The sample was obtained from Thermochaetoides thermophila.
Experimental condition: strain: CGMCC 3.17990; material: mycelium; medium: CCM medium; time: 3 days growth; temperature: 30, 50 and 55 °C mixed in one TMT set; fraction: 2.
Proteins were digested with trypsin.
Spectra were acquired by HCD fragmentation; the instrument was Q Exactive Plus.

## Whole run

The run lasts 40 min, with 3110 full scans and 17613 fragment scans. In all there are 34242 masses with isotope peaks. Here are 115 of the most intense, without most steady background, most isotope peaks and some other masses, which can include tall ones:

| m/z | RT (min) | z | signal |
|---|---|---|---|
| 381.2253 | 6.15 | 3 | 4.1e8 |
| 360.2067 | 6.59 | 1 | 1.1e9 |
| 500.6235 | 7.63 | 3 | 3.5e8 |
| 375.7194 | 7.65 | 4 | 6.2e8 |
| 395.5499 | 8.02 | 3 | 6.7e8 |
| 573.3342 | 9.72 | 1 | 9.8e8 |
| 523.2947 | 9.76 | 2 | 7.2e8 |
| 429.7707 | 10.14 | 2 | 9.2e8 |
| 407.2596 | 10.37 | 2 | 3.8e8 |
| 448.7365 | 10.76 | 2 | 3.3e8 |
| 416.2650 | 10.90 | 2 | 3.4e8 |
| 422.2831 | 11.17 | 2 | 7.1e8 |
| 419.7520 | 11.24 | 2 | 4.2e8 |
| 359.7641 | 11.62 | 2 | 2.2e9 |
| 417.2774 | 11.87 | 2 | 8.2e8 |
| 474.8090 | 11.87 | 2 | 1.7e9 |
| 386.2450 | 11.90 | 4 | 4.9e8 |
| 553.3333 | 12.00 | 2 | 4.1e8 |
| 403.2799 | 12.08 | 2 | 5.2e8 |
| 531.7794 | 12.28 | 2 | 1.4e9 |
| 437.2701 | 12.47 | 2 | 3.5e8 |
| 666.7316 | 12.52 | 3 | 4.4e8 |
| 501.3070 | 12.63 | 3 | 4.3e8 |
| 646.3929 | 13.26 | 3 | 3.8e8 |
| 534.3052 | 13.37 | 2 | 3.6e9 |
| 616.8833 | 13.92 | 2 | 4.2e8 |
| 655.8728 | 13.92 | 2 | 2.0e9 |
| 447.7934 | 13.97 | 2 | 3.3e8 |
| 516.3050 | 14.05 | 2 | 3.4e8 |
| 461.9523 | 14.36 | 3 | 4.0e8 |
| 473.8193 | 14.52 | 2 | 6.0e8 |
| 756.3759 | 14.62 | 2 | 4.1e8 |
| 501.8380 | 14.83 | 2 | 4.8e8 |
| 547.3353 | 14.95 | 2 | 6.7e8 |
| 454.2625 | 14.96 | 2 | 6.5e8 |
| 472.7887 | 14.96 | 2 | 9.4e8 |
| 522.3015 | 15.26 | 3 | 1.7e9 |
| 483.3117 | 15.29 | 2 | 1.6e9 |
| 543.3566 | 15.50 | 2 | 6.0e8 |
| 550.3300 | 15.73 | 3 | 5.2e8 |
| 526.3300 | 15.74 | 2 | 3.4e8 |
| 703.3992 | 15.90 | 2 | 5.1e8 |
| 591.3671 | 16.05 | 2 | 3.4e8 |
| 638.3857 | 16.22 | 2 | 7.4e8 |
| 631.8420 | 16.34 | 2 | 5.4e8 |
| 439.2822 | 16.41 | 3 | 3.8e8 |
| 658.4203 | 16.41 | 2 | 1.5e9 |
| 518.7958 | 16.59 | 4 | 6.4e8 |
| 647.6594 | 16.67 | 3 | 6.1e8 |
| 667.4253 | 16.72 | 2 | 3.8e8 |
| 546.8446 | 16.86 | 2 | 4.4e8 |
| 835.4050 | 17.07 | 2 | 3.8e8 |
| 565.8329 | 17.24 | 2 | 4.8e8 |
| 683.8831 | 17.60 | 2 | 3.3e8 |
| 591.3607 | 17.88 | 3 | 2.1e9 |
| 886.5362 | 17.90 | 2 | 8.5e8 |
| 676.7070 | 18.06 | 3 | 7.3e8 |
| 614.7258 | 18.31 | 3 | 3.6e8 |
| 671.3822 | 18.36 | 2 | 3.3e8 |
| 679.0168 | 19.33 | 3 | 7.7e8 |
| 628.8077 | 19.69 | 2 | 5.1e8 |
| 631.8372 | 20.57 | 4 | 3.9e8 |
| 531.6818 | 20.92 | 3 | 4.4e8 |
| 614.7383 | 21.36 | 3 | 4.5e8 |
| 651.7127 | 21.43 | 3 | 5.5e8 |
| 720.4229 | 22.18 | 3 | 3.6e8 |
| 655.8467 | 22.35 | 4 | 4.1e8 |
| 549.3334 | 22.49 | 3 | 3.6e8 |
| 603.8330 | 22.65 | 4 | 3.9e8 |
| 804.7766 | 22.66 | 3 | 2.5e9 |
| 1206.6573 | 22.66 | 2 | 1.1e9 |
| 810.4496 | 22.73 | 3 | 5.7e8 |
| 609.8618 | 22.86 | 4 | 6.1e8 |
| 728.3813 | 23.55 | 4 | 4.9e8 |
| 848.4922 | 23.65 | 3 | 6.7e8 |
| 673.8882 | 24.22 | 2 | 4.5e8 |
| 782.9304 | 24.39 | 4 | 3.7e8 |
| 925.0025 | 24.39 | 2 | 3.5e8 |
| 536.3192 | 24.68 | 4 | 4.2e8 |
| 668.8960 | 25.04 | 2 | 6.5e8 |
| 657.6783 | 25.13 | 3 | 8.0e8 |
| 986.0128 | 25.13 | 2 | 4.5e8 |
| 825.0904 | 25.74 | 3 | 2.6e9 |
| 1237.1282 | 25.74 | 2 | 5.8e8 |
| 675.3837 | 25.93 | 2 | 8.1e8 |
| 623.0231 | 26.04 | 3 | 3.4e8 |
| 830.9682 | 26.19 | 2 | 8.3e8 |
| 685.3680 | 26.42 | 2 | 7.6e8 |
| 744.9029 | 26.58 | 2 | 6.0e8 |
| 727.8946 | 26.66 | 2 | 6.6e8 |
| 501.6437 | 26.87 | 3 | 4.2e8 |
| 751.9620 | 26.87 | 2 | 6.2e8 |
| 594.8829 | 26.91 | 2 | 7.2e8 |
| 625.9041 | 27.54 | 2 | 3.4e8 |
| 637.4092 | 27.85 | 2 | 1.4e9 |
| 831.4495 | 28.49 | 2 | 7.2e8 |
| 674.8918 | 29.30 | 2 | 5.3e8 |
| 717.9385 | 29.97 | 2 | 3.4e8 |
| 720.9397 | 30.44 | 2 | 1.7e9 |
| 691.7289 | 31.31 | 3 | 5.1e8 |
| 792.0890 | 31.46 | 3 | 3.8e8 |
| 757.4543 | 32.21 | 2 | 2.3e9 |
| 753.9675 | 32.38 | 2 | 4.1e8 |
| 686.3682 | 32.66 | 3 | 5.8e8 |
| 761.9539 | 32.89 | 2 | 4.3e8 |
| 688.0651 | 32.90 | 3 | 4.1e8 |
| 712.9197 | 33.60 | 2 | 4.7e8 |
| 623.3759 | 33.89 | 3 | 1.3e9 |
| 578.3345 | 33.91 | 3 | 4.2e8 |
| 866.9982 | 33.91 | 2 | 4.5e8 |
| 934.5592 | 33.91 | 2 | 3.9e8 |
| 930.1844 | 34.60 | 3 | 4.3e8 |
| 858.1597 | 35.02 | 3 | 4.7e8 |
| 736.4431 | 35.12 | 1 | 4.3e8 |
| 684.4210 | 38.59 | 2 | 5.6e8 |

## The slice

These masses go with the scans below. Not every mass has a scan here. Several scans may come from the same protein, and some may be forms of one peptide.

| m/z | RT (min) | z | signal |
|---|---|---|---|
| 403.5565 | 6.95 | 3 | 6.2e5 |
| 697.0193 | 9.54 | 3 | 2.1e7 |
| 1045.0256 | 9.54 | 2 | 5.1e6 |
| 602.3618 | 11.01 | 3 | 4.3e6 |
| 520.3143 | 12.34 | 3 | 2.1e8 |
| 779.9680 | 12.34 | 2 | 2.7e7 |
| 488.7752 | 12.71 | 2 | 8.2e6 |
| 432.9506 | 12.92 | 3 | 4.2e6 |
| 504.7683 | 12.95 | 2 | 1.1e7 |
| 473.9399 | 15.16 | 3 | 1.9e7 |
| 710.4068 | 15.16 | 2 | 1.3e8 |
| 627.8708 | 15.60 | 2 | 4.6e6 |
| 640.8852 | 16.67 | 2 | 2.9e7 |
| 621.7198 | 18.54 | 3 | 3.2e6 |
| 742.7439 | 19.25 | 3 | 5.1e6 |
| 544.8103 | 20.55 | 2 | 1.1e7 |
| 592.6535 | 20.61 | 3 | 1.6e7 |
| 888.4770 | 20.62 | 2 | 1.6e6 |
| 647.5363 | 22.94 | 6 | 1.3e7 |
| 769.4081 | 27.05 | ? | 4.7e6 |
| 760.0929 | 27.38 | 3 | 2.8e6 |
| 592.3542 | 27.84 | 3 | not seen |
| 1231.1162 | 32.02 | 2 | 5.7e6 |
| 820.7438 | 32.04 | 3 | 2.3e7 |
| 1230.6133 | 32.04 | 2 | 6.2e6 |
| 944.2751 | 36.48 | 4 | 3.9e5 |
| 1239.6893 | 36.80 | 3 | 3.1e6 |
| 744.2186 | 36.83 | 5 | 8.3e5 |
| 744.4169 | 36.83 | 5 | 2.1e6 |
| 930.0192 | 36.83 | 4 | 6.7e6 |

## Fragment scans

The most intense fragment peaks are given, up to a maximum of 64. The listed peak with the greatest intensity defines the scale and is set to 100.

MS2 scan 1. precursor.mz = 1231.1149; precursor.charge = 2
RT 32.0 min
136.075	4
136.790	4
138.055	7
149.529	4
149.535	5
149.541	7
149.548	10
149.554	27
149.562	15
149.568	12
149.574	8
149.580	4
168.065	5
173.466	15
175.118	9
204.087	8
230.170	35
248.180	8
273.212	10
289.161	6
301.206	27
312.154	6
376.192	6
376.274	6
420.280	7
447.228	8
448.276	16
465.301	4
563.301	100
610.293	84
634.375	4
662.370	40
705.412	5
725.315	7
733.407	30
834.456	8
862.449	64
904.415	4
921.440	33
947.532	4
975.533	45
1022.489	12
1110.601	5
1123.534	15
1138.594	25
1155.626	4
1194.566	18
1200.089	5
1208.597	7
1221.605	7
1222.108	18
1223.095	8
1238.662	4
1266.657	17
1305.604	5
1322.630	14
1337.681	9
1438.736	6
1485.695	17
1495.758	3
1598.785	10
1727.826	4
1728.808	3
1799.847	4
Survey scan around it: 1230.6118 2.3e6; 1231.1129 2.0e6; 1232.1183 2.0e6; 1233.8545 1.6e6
Peaks accounted for: 136.075 is imm(Y); 175.118 is y1; 230.170 is cleaved tag; 273.212 is a1; 289.161 is y3; 301.206 is b1; 312.154 is int(PVD); 376.192 is y4; 420.280 is a2; 447.228 is y5; 448.276 is b2; 563.301 is b3; 610.293 is y6; 634.375 is a4; 662.370 is b4; 705.412 is a5; 725.315 is y7; 733.407 is b5; 834.456 is a6; 862.449 is b6; 904.415 is y9-NH3; 921.440 is y9; 947.532 is a7; 975.533 is b7; 1022.489 is y10; 1110.601 is a8; 1123.534 is y11; 1138.594 is b8; 1194.566 is y12; 1221.605 is prec-H2O++; 1222.108 is prec-NH3++; 1238.662 is a9; 1266.657 is b9; 1305.604 is y13-NH3; 1322.630 is y13; 1337.681 is b10; 1438.736 is b11; 1485.695 is y14; 1598.785 is y15; 1727.826 is y16
Putative peptide: (tmt)-AFDVAELYQATTPVDYASGGR as its M+1 isotope, 99%

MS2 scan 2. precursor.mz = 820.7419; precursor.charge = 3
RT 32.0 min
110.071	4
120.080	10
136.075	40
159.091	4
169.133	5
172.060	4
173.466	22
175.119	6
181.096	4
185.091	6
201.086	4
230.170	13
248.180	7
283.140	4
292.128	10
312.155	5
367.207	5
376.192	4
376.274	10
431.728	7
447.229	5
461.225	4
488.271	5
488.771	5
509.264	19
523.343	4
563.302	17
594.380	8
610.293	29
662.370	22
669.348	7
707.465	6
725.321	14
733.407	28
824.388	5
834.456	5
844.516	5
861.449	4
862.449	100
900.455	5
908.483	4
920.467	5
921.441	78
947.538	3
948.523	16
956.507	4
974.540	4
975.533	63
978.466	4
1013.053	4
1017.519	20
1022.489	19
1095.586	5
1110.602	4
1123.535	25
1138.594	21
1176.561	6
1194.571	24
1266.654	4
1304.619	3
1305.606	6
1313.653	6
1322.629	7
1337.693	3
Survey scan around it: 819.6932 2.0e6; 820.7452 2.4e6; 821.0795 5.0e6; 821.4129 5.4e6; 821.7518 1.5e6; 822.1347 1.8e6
Peaks accounted for: 120.080 is imm(F); 136.075 is imm(Y); 175.119 is y1; 201.086 is int(AE); 230.170 is cleaved tag; 292.128 is int(YQ); 312.155 is int(PVD); 376.192 is y4; 447.229 is y5; 461.225 is y9++; 563.302 is b3; 610.293 is y6; 662.370 is b4; 725.321 is y7; 733.407 is b5; 824.388 is y8; 834.456 is a6; 862.449 is b6; 921.441 is y9; 947.538 is a7; 975.533 is b7; 1022.489 is y10; 1110.602 is a8; 1123.535 is y11; 1138.594 is b8; 1176.561 is y12-H2O; 1194.571 is y12; 1266.654 is b9; 1304.619 is y13-H2O; 1305.606 is y13-NH3; 1322.629 is y13; 1337.693 is b10
Putative peptide: (tmt)-AFDVAELYQATTPVDYASGGR, 99%

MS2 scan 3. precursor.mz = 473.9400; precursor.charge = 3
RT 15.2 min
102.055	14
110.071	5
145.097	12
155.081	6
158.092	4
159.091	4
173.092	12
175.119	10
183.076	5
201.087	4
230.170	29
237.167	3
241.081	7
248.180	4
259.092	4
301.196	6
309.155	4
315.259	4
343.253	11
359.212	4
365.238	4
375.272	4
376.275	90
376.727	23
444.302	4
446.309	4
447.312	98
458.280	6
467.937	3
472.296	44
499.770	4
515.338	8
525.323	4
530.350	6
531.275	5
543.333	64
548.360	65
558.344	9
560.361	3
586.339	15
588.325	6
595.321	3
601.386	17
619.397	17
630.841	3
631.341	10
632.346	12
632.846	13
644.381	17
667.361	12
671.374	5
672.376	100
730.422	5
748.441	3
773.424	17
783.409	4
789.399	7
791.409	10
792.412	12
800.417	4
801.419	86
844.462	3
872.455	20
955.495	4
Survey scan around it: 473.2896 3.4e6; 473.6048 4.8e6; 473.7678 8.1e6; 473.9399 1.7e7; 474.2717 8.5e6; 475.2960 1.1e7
Peaks accounted for: 102.055 is imm(E); 145.097 is int(AT-CO); 155.081 is int(AT-H2O); 173.092 is int(AT); 183.076 is int(EA-H2O); 201.087 is int(EA); 230.170 is cleaved tag; 241.081 is int(EE-H2O); 259.092 is int(EE); 301.196 is y4-H2O++; 315.259 is a1; 343.253 is b1; 376.275 is y1; 444.302 is a2; 447.312 is y2; 467.937 is prec-H2O+++; 472.296 is b2; 515.338 is a3; 525.323 is b3-H2O; 530.350 is y3-H2O; 543.333 is b3; 548.360 is y3; 601.386 is y4-H2O; 619.397 is y4; 644.381 is a4; 672.376 is b4; 730.422 is y5-H2O; 748.441 is y5; 773.424 is a5; 783.409 is b5-H2O; 801.419 is b5; 844.462 is a6; 872.455 is b6; 955.495 is b7-H2O
Putative peptide: (tmt)-LEAEEATAK(tmt), 99%

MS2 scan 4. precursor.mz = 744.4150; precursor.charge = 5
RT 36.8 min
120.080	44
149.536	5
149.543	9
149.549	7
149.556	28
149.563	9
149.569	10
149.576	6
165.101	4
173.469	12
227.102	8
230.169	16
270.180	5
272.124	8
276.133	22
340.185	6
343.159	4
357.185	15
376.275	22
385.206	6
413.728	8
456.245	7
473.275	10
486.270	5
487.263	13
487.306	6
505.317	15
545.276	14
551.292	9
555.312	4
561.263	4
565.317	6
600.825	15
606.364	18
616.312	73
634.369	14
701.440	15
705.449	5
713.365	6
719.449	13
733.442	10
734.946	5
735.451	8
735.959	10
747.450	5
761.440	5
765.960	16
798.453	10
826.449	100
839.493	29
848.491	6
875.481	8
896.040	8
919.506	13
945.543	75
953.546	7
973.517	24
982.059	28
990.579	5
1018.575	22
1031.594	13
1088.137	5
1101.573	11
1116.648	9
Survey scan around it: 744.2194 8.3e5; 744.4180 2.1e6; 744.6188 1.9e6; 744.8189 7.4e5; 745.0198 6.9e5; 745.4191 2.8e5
Peaks accounted for: 120.080 is imm(F); 227.102 is int(PE); 230.169 is cleaved tag; 270.180 is int(VGL); 272.124 is int(AEA); 276.133 is int(FQ); 340.185 is int(PEL); 343.159 is int(ADVG); 376.275 is y1; 385.206 is int(VADV); 473.275 is y6++; 486.270 is int(PIFQ); 487.306 is y2-H2O; 505.317 is y2; 545.276 is b3; 606.364 is y3; 616.312 is b4; 701.440 is y8++; 713.365 is b5; 719.449 is y4; 733.442 is int(FEK(tmt)V); 765.960 is y9++; 798.453 is a6; 826.449 is b6; 839.493 is y10++; 848.491 is y5; 896.040 is y11++; 945.543 is y6; 953.546 is y12++; 973.517 is b7; 982.059 is y13++; 1031.594 is y14++; 1088.137 is y15++; 1101.573 is b8; 1116.648 is y16++
Putative peptide: (tmt)-DAEAPIFQVADVGLVGDLFEK(tmt)VPELTEK(tmt) as its M+1 isotope, 99%

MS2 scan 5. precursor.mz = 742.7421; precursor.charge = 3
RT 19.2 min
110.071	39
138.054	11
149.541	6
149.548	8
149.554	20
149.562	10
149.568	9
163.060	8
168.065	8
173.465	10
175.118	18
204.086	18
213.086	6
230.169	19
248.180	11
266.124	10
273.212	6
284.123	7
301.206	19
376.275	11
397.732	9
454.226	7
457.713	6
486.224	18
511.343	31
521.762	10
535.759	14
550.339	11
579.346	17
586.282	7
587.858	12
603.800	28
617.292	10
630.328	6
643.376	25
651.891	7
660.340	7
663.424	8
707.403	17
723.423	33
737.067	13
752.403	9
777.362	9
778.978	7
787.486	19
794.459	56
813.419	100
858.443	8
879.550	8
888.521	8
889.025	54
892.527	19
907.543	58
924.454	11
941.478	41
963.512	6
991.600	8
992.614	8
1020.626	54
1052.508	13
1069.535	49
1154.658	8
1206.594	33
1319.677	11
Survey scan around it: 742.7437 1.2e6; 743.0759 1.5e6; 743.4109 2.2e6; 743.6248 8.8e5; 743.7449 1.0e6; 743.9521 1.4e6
Peaks accounted for: 110.071 is imm(H); 175.118 is y1; 213.086 is int(PD); 230.169 is cleaved tag; 266.124 is int(HQ); 273.212 is a1; 284.123 is int(PDA); 301.206 is b1; 511.343 is b3; 579.346 is b9++; 603.800 is y10++; 643.376 is b10++; 660.340 is y11++; 707.403 is b11++; 723.423 is b5; 737.067 is prec-NH3+++; 752.403 is y13++; 794.459 is b6; 813.419 is y7; 858.443 is y15++; 879.550 is a7; 907.543 is b7; 924.454 is y8-NH3; 941.478 is y8; 963.512 is y17++; 1020.626 is b8; 1052.508 is y9-NH3; 1069.535 is y9; 1206.594 is y10; 1319.677 is y11
Putative peptide: (tmt)-APIPDAIIHQQPQAVQDR, 99%

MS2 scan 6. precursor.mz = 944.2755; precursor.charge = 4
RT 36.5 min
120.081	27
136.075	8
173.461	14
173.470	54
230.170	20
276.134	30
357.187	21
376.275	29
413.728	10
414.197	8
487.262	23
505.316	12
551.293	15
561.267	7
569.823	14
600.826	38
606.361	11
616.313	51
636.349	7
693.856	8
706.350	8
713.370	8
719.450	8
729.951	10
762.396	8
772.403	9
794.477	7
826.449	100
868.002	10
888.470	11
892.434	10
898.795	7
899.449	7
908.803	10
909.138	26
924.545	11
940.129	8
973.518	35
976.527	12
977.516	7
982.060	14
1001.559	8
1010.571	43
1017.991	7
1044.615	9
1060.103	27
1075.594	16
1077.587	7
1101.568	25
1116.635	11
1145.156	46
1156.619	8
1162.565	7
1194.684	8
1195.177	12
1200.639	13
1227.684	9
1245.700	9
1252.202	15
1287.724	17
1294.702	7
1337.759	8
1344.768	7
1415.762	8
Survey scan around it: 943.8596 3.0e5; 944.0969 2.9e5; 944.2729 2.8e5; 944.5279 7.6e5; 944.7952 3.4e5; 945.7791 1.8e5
Peaks accounted for: 120.081 is imm(F); 230.170 is cleaved tag; 276.134 is int(FQ); 376.275 is y1; 414.197 is int(QVAD); 505.316 is y2; 606.361 is y3; 616.313 is b4; 713.370 is b5; 719.450 is y4; 794.477 is y9++; 826.449 is b6; 868.002 is y10++; 924.545 is y11++; 973.518 is b7; 982.060 is y12++; 1001.559 is y13-H2O++; 1010.571 is y13++; 1044.615 is y7; 1060.103 is y14++; 1101.568 is b8; 1116.635 is y15++; 1145.156 is y16++; 1194.684 is y17++; 1195.177 is y17++ isotope; 1200.639 is b9; 1252.202 is y18++; 1287.724 is y19++
Putative peptide: (tmt)-DAEAPIFQVADVGLVGDLFE(cam)K(tmt)VPELTEK(tmt), 50%; alternatively (tmt)-DAEAPIFQVADVGLVGDLFEK(tmt)VPE(cam)LTEK(tmt), 25%
Too few site-determining ions to place the modification firmly.

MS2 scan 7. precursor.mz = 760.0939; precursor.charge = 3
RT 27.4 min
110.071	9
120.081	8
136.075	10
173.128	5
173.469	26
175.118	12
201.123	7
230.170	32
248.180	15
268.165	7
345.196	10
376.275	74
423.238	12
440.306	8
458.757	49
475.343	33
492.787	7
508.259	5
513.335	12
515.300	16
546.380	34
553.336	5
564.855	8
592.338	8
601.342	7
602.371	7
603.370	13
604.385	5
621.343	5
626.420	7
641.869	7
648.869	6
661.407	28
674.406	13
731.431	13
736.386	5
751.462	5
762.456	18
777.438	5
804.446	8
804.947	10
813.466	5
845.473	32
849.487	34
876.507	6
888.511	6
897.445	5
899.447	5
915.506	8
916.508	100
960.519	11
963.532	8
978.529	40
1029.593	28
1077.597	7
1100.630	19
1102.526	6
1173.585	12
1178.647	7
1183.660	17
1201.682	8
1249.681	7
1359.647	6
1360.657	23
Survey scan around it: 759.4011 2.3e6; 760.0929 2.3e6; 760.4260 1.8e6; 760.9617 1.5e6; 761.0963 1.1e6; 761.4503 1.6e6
Peaks accounted for: 136.075 is imm(Y); 173.128 is int(TV-CO); 201.123 is int(TV); 230.170 is cleaved tag; 376.275 is y1; 440.306 is b2; 475.343 is y2; 546.380 is y3; 603.370 is b3; 661.407 is y4; 674.406 is b4; 731.431 is b5; 762.456 is y5; 845.473 is b6; 849.487 is y6; 888.511 is a7; 916.508 is b7; 960.519 is y7-H2O; 978.529 is y7; 1029.593 is b8; 1077.597 is y8; 1100.630 is b9; 1178.647 is y9; 1183.660 is b10-H2O; 1201.682 is b10; 1249.681 is y10
Putative peptide: (tmt)-PIYAGNAIATVESTDAVK(tmt), 99%

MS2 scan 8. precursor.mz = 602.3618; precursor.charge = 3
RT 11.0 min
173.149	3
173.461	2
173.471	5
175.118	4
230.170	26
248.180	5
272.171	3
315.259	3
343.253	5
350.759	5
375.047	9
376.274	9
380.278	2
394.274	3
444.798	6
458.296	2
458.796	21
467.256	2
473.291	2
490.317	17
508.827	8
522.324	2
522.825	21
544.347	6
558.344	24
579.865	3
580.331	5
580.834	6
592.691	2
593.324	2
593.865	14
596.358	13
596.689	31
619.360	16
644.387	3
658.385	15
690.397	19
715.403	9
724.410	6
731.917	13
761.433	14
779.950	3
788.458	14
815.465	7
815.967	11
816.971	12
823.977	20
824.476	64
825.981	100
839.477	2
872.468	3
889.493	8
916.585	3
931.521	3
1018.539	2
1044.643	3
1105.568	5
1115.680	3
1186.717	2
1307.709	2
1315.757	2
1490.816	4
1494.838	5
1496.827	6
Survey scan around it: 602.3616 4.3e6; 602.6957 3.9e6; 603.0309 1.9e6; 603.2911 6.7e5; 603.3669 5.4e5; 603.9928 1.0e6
Peaks accounted for: 230.170 is cleaved tag; 315.259 is a1; 343.253 is b1; 350.759 is b2++; 376.274 is y1; 394.274 is b3++; 458.796 is b4++; 473.291 is y2-NH3; 490.317 is y2; 522.825 is b5++; 558.344 is b6++; 593.865 is b7++; 596.358 is prec-H2O+++; 596.689 is prec-NH3+++; 619.360 is y3; 658.385 is b8++; 690.397 is y4; 715.403 is b9++; 731.917 is y9++; 761.433 is y5; 872.468 is y6-NH3; 889.493 is y6; 916.585 is b4; 1018.539 is y7; 1044.643 is b5; 1105.568 is y8; 1115.680 is b6; 1186.717 is b7; 1315.757 is b8
Putative peptide: (tmt)-IK(tmt)SEQAAENK(tmt), 99%

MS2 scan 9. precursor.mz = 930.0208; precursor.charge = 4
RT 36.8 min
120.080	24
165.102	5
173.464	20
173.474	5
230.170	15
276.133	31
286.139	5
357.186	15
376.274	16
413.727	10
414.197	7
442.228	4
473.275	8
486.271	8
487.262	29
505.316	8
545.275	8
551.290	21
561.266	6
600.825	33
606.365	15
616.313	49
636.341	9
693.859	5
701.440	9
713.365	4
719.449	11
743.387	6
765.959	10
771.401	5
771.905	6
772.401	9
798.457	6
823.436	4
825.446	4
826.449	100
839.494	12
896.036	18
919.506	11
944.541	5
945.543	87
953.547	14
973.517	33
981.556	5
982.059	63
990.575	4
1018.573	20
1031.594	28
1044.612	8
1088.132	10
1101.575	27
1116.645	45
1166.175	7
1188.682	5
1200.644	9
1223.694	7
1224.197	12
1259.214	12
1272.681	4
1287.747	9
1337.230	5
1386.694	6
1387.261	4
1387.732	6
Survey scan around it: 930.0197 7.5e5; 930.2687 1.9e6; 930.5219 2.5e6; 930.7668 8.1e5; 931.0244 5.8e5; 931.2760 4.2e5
Peaks accounted for: 120.080 is imm(F); 230.170 is cleaved tag; 276.133 is int(FQ); 286.139 is int(VAD); 376.274 is y1; 414.197 is int(QVAD); 473.275 is y6++; 486.271 is int(PIFQ); 505.316 is y2; 545.275 is b3; 606.365 is y3; 616.313 is b4; 701.440 is y8++; 713.365 is b5; 719.449 is y4; 765.959 is y9++; 798.457 is a6; 826.449 is b6; 839.494 is y10++; 896.036 is y11++; 944.541 is y12-H2O++; 945.543 is y6; 953.547 is y12++; 973.517 is b7; 982.059 is y13++; 1031.594 is y14++; 1044.612 is y7; 1088.132 is y15++; 1101.575 is b8; 1116.645 is y16++; 1166.175 is y17++; 1200.644 is b9; 1223.694 is y18++; 1224.197 is y18++ isotope; 1259.214 is y19++; 1337.230 is b21++
Putative peptide: (tmt)-DAEAPIFQVADVGLVGDLFEK(tmt)VPELTEK(tmt), 99%

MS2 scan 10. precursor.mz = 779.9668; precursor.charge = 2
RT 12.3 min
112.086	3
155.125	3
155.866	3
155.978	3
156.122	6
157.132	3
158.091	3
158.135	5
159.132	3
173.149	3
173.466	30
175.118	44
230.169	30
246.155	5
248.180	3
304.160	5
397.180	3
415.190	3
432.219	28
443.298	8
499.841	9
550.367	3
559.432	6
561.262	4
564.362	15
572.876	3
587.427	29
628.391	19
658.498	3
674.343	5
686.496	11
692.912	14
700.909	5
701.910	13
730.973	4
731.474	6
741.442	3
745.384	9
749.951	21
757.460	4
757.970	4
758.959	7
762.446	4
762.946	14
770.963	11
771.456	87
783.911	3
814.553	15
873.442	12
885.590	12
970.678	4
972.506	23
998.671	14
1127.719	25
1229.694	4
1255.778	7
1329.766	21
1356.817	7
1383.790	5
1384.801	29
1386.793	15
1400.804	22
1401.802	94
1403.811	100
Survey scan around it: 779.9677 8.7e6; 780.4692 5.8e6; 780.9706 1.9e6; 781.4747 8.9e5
Peaks accounted for: 112.086 is imm(R-NH3); 158.091 is y1-NH3; 175.118 is y1; 230.169 is cleaved tag; 304.160 is y2; 415.190 is y3-NH3; 432.219 is y3; 443.298 is b4++; 499.841 is b5++; 559.432 is a1; 561.262 is y4; 564.362 is b6++; 587.427 is b1; 628.391 is b7++; 658.498 is a2; 674.343 is y5; 686.496 is b2; 692.912 is b8++; 745.384 is y6; 770.963 is prec-H2O++; 771.456 is prec-NH3++; 814.553 is b3; 873.442 is y7; 885.590 is b4; 970.678 is a5; 972.506 is y8; 998.671 is b5; 1127.719 is b6; 1255.778 is b7
Putative peptide: (tmt)-K(tmt)VQALEQER, 99%

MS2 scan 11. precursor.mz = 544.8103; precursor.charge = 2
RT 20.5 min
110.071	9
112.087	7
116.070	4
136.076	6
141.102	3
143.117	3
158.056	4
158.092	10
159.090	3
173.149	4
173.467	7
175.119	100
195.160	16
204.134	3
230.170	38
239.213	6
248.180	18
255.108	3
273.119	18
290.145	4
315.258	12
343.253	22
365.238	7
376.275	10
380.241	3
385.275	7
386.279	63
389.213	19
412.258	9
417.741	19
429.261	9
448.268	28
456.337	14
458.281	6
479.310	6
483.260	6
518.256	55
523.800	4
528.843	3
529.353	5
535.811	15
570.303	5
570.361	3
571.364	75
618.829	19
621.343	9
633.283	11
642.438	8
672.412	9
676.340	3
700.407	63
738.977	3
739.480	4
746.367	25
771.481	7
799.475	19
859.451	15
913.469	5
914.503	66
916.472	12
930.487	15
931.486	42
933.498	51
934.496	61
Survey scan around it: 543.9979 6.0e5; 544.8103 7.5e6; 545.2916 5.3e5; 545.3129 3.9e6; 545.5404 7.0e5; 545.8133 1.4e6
Peaks accounted for: 112.087 is imm(R-NH3); 158.092 is y1-NH3; 175.119 is y1; 230.170 is cleaved tag; 273.119 is y2-NH3; 290.145 is y2; 315.258 is a1; 343.253 is b1; 389.213 is y3; 456.337 is b2; 518.256 is y4; 571.364 is b3; 633.283 is y5; 672.412 is a4; 700.407 is b4; 746.367 is y6; 771.481 is a5; 799.475 is b5; 914.503 is b6
Putative peptide: (tmt)-LLDEVDR, 99%

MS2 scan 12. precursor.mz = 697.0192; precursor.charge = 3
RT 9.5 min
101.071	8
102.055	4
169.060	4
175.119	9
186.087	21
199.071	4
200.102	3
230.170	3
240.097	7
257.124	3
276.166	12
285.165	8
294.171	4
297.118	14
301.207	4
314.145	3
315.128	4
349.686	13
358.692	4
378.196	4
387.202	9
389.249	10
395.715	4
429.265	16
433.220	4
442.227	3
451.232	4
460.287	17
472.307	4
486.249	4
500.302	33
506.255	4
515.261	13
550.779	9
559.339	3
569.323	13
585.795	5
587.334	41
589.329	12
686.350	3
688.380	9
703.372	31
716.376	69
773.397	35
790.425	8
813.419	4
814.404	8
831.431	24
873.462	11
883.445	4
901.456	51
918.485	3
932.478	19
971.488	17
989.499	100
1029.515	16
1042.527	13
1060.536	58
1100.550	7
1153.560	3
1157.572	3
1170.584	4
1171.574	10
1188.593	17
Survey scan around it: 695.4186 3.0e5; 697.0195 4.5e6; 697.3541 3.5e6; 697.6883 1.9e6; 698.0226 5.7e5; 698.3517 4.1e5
Peaks accounted for: 101.071 is imm(Q); 102.055 is imm(E); 175.119 is y1; 186.087 is int(GQ); 200.102 is int(QA); 230.170 is cleaved tag; 257.124 is int(QQ); 276.166 is y2; 297.118 is int(EGQ-H2O); 301.207 is b1; 314.145 is int(GQQ); 315.128 is int(EGQ); 389.249 is y3; 429.265 is b2; 460.287 is y4; 472.307 is a3; 486.249 is y9-H2O++; 500.302 is b3; 559.339 is a4; 569.323 is b4-H2O; 585.795 is y11-H2O++; 587.334 is b4; 589.329 is y5; 686.350 is y6-NH3; 688.380 is a5; 703.372 is y6; 716.376 is b5; 773.397 is b6; 813.419 is y7-H2O; 814.404 is y7-NH3; 831.431 is y7; 873.462 is a7; 883.445 is b7-H2O; 901.456 is b7; 932.478 is y8; 971.488 is y9-H2O; 989.499 is y9; 1029.515 is b8; 1042.527 is y10-H2O; 1060.536 is y10; 1100.550 is b9; 1157.572 is b10; 1170.584 is y11-H2O; 1171.574 is y11-NH3; 1188.593 is y11
Putative peptide: (tmt)-AQASEGQQAGTQNEALTR, 99%

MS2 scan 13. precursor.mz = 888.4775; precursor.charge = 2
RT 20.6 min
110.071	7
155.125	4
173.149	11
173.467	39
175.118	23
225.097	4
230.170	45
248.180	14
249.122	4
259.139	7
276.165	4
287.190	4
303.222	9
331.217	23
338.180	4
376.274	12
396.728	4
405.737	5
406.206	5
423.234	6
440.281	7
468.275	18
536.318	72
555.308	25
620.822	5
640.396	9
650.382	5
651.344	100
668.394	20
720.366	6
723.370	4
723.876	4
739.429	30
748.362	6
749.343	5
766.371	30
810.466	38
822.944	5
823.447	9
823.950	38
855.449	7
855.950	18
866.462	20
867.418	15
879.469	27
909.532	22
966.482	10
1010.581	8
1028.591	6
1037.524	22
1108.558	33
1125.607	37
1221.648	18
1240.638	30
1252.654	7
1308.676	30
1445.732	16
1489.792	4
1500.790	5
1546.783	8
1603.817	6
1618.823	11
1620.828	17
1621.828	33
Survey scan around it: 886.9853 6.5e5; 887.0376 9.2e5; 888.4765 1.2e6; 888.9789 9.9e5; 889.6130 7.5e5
Peaks accounted for: 110.071 is imm(H); 175.118 is y1; 225.097 is int(HS); 230.170 is cleaved tag; 249.122 is int(FT); 259.139 is y2-NH3; 276.165 is y2; 303.222 is a1; 331.217 is b1; 338.180 is int(HSL); 406.206 is y3-NH3; 423.234 is y3; 440.281 is a2; 468.275 is b2; 536.318 is y4; 555.308 is b3; 620.822 is b10++; 640.396 is a4; 650.382 is b4-H2O; 651.344 is y5; 668.394 is b4; 723.370 is y13++; 723.876 is y13++ isotope; 739.429 is b5; 748.362 is y6-H2O; 749.343 is y6-NH3; 766.371 is y6; 810.466 is b6; 867.418 is y7; 879.469 is prec-H2O++; 909.532 is b7; 966.482 is y8; 1010.581 is b8; 1037.524 is y9; 1108.558 is y10; 1125.607 is b9; 1221.648 is y11; 1240.638 is b10; 1308.676 is y12; 1445.732 is y13; 1500.790 is b12
Putative peptide: (tmt)-THSLAAVTN(deam)DIFTR, 99%

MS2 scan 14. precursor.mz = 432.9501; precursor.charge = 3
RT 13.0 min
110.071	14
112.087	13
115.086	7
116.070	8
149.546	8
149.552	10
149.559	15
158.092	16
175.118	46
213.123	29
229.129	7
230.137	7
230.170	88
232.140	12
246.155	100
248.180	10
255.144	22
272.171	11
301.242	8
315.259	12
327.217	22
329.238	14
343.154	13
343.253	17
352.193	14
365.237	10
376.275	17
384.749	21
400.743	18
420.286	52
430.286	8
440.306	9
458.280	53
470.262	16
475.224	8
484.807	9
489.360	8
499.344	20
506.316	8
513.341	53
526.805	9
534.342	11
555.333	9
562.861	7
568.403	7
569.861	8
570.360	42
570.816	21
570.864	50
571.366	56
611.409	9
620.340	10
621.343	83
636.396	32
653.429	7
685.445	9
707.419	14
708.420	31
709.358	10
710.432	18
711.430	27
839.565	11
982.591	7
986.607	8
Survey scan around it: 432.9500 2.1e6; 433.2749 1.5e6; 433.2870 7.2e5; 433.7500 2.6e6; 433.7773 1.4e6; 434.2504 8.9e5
Peaks accounted for: 112.087 is imm(R-NH3); 158.092 is y1-NH3; 175.118 is y1; 230.170 is cleaved tag; 255.144 is y2-NH3; 272.171 is y2; 301.242 is a1; 329.238 is b1; 420.286 is y5++; 430.286 is a2; 458.280 is b2; 484.807 is y6++; 513.341 is b5++; 555.333 is b3; 568.403 is int(PLK(tmt)); 839.565 is y5
Putative peptide: (tmt)-VEPLK(tmt)PR, 98%

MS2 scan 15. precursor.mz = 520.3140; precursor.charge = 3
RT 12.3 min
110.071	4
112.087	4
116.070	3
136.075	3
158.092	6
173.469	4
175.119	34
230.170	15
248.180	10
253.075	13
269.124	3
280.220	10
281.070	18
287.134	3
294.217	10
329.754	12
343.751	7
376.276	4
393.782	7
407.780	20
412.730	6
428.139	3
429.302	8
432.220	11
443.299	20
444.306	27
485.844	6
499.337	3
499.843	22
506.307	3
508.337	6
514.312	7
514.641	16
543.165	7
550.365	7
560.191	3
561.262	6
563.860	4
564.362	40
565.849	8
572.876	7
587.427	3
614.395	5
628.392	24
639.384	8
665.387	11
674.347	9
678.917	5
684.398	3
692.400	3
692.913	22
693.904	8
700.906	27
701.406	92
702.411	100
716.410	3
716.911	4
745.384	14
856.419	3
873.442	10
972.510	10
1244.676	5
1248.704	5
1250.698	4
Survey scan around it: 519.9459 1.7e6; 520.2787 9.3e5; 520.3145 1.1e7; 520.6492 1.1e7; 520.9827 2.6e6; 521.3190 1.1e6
The same neutral mass as scan 10, in a different charge state and at about the same time. The peaks in common include that scan's b8++, y1, y3, y4, y5, y6, y7 and y8.
Peaks accounted for: 112.087 is imm(R-NH3); 158.092 is y1-NH3; 175.119 is y1; 230.170 is cleaved tag; 287.134 is y2-NH3; 294.217 is b1++; 343.751 is b2++; 407.780 is b3++; 432.220 is y3; 443.299 is b4++; 499.843 is b5++; 514.312 is prec-H2O+++; 514.641 is prec-NH3+++; 561.262 is y4; 564.362 is b6++; 587.427 is b1; 628.392 is b7++; 674.347 is y5; 684.398 is b8-NH3++; 692.913 is b8++; 745.384 is y6; 856.419 is y7-NH3; 873.442 is y7; 972.510 is y8
Putative peptide: (tmt)-K(tmt)VQALEQER, 99%

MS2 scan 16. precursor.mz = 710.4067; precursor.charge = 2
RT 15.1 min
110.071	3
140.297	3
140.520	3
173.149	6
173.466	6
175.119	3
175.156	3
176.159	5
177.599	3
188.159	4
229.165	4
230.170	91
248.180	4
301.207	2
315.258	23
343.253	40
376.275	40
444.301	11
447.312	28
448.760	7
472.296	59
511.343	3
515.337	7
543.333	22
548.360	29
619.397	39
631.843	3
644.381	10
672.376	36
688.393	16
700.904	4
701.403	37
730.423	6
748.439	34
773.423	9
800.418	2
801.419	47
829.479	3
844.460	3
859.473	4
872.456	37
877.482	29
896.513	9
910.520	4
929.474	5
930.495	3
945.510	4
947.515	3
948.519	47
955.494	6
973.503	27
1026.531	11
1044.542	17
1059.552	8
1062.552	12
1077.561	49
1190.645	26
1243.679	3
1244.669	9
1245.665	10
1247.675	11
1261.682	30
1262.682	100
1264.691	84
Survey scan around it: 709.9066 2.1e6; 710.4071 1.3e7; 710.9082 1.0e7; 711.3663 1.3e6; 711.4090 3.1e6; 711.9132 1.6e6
Same neutral mass as scan 3, at another charge and at about the same time. The peaks in common include that scan's b4, b5, b6, y1, y2, y3, y4 and y5.
Peaks accounted for: 230.170 is cleaved tag; 315.258 is a1; 343.253 is b1; 376.275 is y1; 444.301 is a2; 447.312 is y2; 472.296 is b2; 515.337 is a3; 543.333 is b3; 548.360 is y3; 619.397 is y4; 644.381 is a4; 672.376 is b4; 701.403 is prec-H2O++; 730.423 is y5-H2O; 748.439 is y5; 773.423 is a5; 801.419 is b5; 844.460 is a6; 859.473 is y6-H2O; 872.456 is b6; 877.482 is y6; 945.510 is a7; 948.519 is y7; 955.494 is b7-H2O; 973.503 is b7; 1026.531 is b8-H2O; 1044.542 is b8; 1059.552 is y8-H2O; 1077.561 is y8
Putative peptide: (tmt)-LEAEEATAK(tmt), 99%

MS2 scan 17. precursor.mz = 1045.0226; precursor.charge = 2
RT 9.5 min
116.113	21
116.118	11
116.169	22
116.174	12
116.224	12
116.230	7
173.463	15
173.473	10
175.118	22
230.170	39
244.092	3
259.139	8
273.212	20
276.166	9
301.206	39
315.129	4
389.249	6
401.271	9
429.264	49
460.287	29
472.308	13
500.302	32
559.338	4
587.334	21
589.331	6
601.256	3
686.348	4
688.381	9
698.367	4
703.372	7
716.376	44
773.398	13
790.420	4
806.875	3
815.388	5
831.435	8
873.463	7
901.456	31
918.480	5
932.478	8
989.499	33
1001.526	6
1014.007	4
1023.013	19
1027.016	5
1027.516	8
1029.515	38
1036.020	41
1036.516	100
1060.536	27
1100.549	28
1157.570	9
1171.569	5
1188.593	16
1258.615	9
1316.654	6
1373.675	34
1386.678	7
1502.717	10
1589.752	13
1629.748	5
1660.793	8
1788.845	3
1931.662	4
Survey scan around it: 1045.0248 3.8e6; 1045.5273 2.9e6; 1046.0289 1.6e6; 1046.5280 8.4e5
The same neutral mass as scan 12, in a different charge state and at about the same time. The peaks in common include that scan's y4, y5, y6, y7, y8, y9, y10 and y11.
Peaks accounted for: 175.118 is y1; 230.170 is cleaved tag; 244.092 is int(NE); 259.139 is y2-NH3; 273.212 is a1; 276.166 is y2; 301.206 is b1; 315.129 is int(EGQ); 389.249 is y3; 401.271 is a2; 429.264 is b2; 460.287 is y4; 472.308 is a3; 500.302 is b3; 559.338 is a4; 587.334 is b4; 589.331 is y5; 686.348 is y6-NH3; 688.381 is a5; 698.367 is b5-H2O; 703.372 is y6; 716.376 is b5; 773.398 is b6; 831.435 is y7; 873.463 is a7; 901.456 is b7; 932.478 is y8; 989.499 is y9; 1001.526 is a8; 1029.515 is b8; 1036.020 is prec-H2O++; 1036.516 is prec-NH3++; 1060.536 is y10; 1100.549 is b9; 1157.570 is b10; 1171.569 is y11-NH3; 1188.593 is y11; 1258.615 is b11; 1316.654 is y12; 1373.675 is y13; 1386.678 is b12; 1502.717 is y14; 1589.752 is y15; 1660.793 is y16; 1788.845 is y17
Putative peptide: (tmt)-AQASEGQQAGTQNEALTR, 99%

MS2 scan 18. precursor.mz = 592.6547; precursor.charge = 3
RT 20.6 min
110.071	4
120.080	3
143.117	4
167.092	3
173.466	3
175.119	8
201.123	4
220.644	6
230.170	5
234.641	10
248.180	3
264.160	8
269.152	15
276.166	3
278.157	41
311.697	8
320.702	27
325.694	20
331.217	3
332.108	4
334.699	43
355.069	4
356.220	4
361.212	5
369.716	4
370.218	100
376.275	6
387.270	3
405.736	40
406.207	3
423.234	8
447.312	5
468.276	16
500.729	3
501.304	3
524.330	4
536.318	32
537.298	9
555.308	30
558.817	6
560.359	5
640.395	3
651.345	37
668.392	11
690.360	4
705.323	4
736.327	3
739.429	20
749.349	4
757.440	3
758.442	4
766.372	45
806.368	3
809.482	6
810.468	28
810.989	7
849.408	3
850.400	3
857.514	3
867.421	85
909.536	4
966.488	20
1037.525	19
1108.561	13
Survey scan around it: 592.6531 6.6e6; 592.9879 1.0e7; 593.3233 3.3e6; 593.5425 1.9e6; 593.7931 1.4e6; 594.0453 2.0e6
The same neutral mass as scan 13, at another charge and at about the same time. Recurring here: scan 13's y3, y4, y5, y6, y7, y8, y9 and y10.
Peaks accounted for: 110.071 is imm(H); 120.080 is imm(F); 175.119 is y1; 201.123 is int(SL); 230.170 is cleaved tag; 234.641 is b2++; 269.152 is b3-H2O++; 276.166 is y2; 278.157 is b3++; 325.694 is b4-H2O++; 331.217 is b1; 332.108 is int(TN(deam)D); 334.699 is b4++; 361.212 is b5-H2O++; 370.218 is b5++; 405.736 is b6++; 406.207 is y3-NH3; 423.234 is y3; 468.276 is b2; 536.318 is y4; 537.298 is b3-H2O; 555.308 is b3; 640.395 is a4; 651.345 is y5; 668.392 is b4; 739.429 is b5; 749.349 is y6-NH3; 766.372 is y6; 810.468 is b6; 849.408 is y7-H2O; 850.400 is y7-NH3; 867.421 is y7; 909.536 is b7; 966.488 is y8; 1037.525 is y9; 1108.561 is y10
Putative peptide: (tmt)-THSLAAVTN(deam)DIFTR, 99%

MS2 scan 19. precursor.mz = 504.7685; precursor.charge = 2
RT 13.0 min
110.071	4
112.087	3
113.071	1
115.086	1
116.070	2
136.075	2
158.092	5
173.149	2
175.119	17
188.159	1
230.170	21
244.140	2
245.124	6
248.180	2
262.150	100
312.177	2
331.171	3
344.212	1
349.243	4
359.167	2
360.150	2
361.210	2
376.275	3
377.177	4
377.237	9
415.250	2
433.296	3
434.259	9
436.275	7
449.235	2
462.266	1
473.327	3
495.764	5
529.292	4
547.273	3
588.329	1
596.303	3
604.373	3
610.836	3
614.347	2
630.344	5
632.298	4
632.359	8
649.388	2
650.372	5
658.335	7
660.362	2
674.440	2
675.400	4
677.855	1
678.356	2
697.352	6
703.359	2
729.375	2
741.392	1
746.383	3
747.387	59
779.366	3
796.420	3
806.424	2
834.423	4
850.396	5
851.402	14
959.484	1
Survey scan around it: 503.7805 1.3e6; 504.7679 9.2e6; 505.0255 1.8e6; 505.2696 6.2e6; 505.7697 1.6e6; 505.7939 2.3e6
Peaks accounted for: 112.087 is imm(R-NH3); 158.092 is y1-NH3; 175.119 is y1; 230.170 is cleaved tag; 244.140 is y2-H2O; 245.124 is y2-NH3; 262.150 is y2; 331.171 is y3-H2O; 361.210 is b1; 462.266 is y4; 495.764 is prec-H2O++; 547.273 is b3; 632.359 is a4; 660.362 is b4; 729.375 is b5-H2O; 747.387 is b5; 806.424 is a6; 834.423 is b6
Putative peptide: (tmt)-MGELSSR, 90%

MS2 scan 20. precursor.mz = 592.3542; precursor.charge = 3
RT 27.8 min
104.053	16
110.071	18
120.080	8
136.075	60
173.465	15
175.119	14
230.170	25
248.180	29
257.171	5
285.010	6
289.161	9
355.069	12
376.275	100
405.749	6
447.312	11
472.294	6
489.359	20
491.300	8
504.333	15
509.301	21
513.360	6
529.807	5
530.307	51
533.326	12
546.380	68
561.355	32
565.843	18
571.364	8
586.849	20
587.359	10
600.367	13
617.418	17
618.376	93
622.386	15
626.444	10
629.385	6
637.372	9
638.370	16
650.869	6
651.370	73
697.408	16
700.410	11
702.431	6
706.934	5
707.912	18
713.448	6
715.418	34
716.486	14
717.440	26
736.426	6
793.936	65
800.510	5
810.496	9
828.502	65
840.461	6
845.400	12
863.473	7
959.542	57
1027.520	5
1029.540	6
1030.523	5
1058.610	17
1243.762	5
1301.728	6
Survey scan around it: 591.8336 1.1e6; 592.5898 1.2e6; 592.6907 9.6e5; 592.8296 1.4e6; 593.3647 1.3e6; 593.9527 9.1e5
Peaks accounted for: 104.053 is imm(M); 230.170 is cleaved tag; 376.275 is y1; 447.312 is y2; 472.294 is b2; 504.333 is y3; 561.355 is y4; 571.364 is b3; 618.376 is y5; 697.408 is b5-H2O; 715.418 is b5; 717.440 is y6; 800.510 is a6; 810.496 is b6-H2O; 828.502 is b6; 959.542 is b7; 1058.610 is b8
Putative peptide: (tmt)-ELVGSIMVVGGGAK(tmt), 99%

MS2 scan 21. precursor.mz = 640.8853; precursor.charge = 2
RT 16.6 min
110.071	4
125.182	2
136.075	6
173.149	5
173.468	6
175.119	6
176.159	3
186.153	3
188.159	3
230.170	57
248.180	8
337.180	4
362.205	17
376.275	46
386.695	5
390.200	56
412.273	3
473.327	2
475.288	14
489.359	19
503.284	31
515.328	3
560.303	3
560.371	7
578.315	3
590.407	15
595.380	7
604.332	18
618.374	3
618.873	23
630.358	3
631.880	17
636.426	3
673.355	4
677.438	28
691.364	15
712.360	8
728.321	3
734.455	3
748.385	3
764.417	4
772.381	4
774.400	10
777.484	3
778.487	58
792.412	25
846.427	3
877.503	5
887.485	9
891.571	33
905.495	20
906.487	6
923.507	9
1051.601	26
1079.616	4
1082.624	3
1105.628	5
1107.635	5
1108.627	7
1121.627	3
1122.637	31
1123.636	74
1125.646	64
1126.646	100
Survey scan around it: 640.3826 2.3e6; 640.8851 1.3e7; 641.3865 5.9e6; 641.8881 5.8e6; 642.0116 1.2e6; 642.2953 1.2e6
Peaks accounted for: 230.170 is cleaved tag; 362.205 is a1; 376.275 is y1; 390.200 is b1; 475.288 is a2; 489.359 is y2; 503.284 is b2; 590.407 is y3; 604.332 is b3; 631.880 is prec-H2O++; 673.355 is b4-H2O; 677.438 is y4; 691.364 is b4; 764.417 is a5; 774.400 is b5-H2O; 778.487 is y5; 792.412 is b5; 877.503 is a6; 887.485 is b6-H2O; 891.571 is y6; 905.495 is b6
Putative peptide: (tmt)-C(cam)ITSTIK(tmt), 99%

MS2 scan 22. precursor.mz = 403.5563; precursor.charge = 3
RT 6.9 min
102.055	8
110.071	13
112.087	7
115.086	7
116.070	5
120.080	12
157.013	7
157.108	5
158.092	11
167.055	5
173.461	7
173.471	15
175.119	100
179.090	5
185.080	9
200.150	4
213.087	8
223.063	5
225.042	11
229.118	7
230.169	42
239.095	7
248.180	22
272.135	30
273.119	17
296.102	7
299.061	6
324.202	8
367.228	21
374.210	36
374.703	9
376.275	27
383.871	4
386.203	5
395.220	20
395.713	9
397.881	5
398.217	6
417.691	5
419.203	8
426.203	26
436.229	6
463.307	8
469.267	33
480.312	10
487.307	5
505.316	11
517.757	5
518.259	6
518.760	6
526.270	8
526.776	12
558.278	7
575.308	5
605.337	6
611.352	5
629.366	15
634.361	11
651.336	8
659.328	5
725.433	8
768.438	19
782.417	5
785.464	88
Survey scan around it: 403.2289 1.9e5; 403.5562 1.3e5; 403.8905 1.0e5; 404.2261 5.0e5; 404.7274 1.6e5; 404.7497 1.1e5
Peaks accounted for: -
Putative peptide: no peptide assigned

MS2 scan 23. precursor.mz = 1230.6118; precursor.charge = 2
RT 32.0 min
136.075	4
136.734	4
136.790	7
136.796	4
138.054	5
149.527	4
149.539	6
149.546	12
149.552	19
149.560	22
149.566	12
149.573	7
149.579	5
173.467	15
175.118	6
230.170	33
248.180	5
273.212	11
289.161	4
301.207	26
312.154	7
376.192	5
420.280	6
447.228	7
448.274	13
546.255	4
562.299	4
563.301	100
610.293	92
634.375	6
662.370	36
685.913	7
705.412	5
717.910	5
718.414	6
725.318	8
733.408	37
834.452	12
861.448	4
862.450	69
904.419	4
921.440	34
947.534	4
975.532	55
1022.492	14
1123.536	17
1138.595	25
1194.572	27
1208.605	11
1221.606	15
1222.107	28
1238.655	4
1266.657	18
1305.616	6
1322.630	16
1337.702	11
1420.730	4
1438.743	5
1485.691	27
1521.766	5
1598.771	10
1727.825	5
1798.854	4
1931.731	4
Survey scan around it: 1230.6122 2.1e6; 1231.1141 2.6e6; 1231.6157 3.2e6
Same neutral mass as scan 2, at another charge and at about the same time. Recurring here: that scan's y5, y6, y7, y9, y10, y11, y12 and y13.
Peaks accounted for: 136.075 is imm(Y); 175.118 is y1; 230.170 is cleaved tag; 273.212 is a1; 289.161 is y3; 301.207 is b1; 312.154 is int(PVD); 376.192 is y4; 420.280 is a2; 447.228 is y5; 448.274 is b2; 546.255 is int(PVDYA); 563.301 is b3; 610.293 is y6; 634.375 is a4; 662.370 is b4; 705.412 is a5; 725.318 is y7; 733.408 is b5; 834.452 is a6; 862.450 is b6; 904.419 is y9-NH3; 921.440 is y9; 947.534 is a7; 975.532 is b7; 1022.492 is y10; 1123.536 is y11; 1138.595 is b8; 1194.572 is y12; 1221.606 is prec-H2O++; 1222.107 is prec-NH3++; 1238.655 is a9; 1266.657 is b9; 1322.630 is y13; 1337.702 is b10; 1420.730 is b11-H2O; 1438.743 is b11; 1485.691 is y14; 1521.766 is b12-H2O; 1598.771 is y15; 1727.825 is y16; 1798.854 is y17
Putative peptide: (tmt)-AFDVAELYQATTPVDYASGGR, 99%

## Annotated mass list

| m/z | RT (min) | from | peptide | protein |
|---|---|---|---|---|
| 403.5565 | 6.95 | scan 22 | no label | - |
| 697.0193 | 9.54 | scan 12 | (tmt)-AQASEGQQAGTQNEALTR | Putative tropomyosin protein (G0S7E8) |
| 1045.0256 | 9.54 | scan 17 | (tmt)-AQASEGQQAGTQNEALTR | Putative tropomyosin protein (G0S7E8) |
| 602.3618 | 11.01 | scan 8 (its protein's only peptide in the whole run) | (tmt)-IK(tmt)SEQAAENK(tmt) | Uncharacterized protein (G0S1X7) (rests on one peptide) |
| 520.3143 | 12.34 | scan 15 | (tmt)-K(tmt)VQALEQER | Putative tropomyosin protein (G0S7E8) |
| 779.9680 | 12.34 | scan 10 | (tmt)-K(tmt)VQALEQER | Putative tropomyosin protein (G0S7E8) |
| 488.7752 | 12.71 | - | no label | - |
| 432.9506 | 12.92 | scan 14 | (tmt)-VEPLK(tmt)PR | SH3 domain-containing protein (G0S6X7) |
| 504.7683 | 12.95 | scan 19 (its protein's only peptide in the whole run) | (tmt)-MGELSSR | Protein transport protein SEC22 (G0S7I4) (rests on one peptide) |
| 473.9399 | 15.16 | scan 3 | (tmt)-LEAEEATAK(tmt) | Putative tropomyosin protein (G0S7E8) |
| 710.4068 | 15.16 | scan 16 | (tmt)-LEAEEATAK(tmt) | Putative tropomyosin protein (G0S7E8) |
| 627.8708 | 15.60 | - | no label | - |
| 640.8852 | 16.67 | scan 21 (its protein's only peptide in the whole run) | (tmt)-C(cam)ITSTIK(tmt) | Mitochondrial import inner membrane translocase subunit (G0S506) (rests on one peptide) |
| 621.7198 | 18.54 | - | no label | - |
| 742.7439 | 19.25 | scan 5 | (tmt)-APIPDAIIHQQPQAVQDR | SH3 domain-containing protein (G0S6X7) |
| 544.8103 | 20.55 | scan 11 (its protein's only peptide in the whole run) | (tmt)-LLDEVDR | ethanolamine kinase (G0S0G1) (rests on one peptide) |
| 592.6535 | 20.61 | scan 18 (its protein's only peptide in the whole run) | (tmt)-THSLAAVTN(deam)DIFTR | Urease accessory protein ureG-like protein (G0RZ97) (rests on one peptide) |
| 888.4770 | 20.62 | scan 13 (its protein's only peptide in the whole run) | (tmt)-THSLAAVTN(deam)DIFTR | Urease accessory protein ureG-like protein (G0RZ97) (rests on one peptide) |
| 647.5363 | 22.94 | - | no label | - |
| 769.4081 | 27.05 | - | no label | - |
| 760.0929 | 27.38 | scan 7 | (tmt)-PIYAGNAIATVESTDAVK(tmt) | Probable electron transfer flavoprotein subunit alpha (G0S648) |
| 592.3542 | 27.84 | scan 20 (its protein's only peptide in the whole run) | (tmt)-ELVGSIMVVGGGAK(tmt) | Putative actin-related protein (G0S519) (rests on one peptide) |
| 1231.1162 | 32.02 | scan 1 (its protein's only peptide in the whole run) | (tmt)-AFDVAELYQATTPVDYASGGR as its M+1 isotope | Pyrroloquinoline quinone-dependent pyranose dehydrogenase beta-propeller domain-containing protein (G0SA61) (rests on one peptide) |
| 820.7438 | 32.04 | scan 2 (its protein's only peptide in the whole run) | (tmt)-AFDVAELYQATTPVDYASGGR | Pyrroloquinoline quinone-dependent pyranose dehydrogenase beta-propeller domain-containing protein (G0SA61) (rests on one peptide) |
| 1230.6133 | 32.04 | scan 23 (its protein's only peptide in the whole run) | (tmt)-AFDVAELYQATTPVDYASGGR | Pyrroloquinoline quinone-dependent pyranose dehydrogenase beta-propeller domain-containing protein (G0SA61) (rests on one peptide) |
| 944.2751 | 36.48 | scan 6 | (tmt)-DAEAPIFQVADVGLVGDLFE(cam)K(tmt)VPELTEK(tmt) (only a guess) | Probable electron transfer flavoprotein subunit alpha (G0S648), if the peptide is right |
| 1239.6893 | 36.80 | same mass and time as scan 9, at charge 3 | (tmt)-DAEAPIFQVADVGLVGDLFEK(tmt)VPELTEK(tmt) | Probable electron transfer flavoprotein subunit alpha (G0S648) |
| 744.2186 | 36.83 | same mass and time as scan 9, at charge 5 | (tmt)-DAEAPIFQVADVGLVGDLFEK(tmt)VPELTEK(tmt) | Probable electron transfer flavoprotein subunit alpha (G0S648) |
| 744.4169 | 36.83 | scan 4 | (tmt)-DAEAPIFQVADVGLVGDLFEK(tmt)VPELTEK(tmt) as its M+1 isotope | Probable electron transfer flavoprotein subunit alpha (G0S648) |
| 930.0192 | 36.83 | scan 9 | (tmt)-DAEAPIFQVADVGLVGDLFEK(tmt)VPELTEK(tmt) | Probable electron transfer flavoprotein subunit alpha (G0S648) |

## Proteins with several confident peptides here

- Scans 3, 10, 12, 15, 16 and 17: 3 peptides of Putative tropomyosin protein (CTHT_0027890, G0S7E8, Chaetomium thermophilum). These scans cover residues 13-21, 69-86 and 122-130 of its 161 residues.
- Scans 4, 7 and 9: 2 peptides of Probable electron transfer flavoprotein subunit alpha (CTHT_0034170, G0S648, Chaetomium thermophilum). These scans cover residues 164-181 and 320-347 of its 353 residues. Scan 6 may belong here too.
- Scans 5 and 14: 2 peptides of SH3 domain-containing protein (CTHT_0027230, G0S6X7, Chaetomium thermophilum). These scans cover residues 532-538 and 802-819 of its 1016 residues.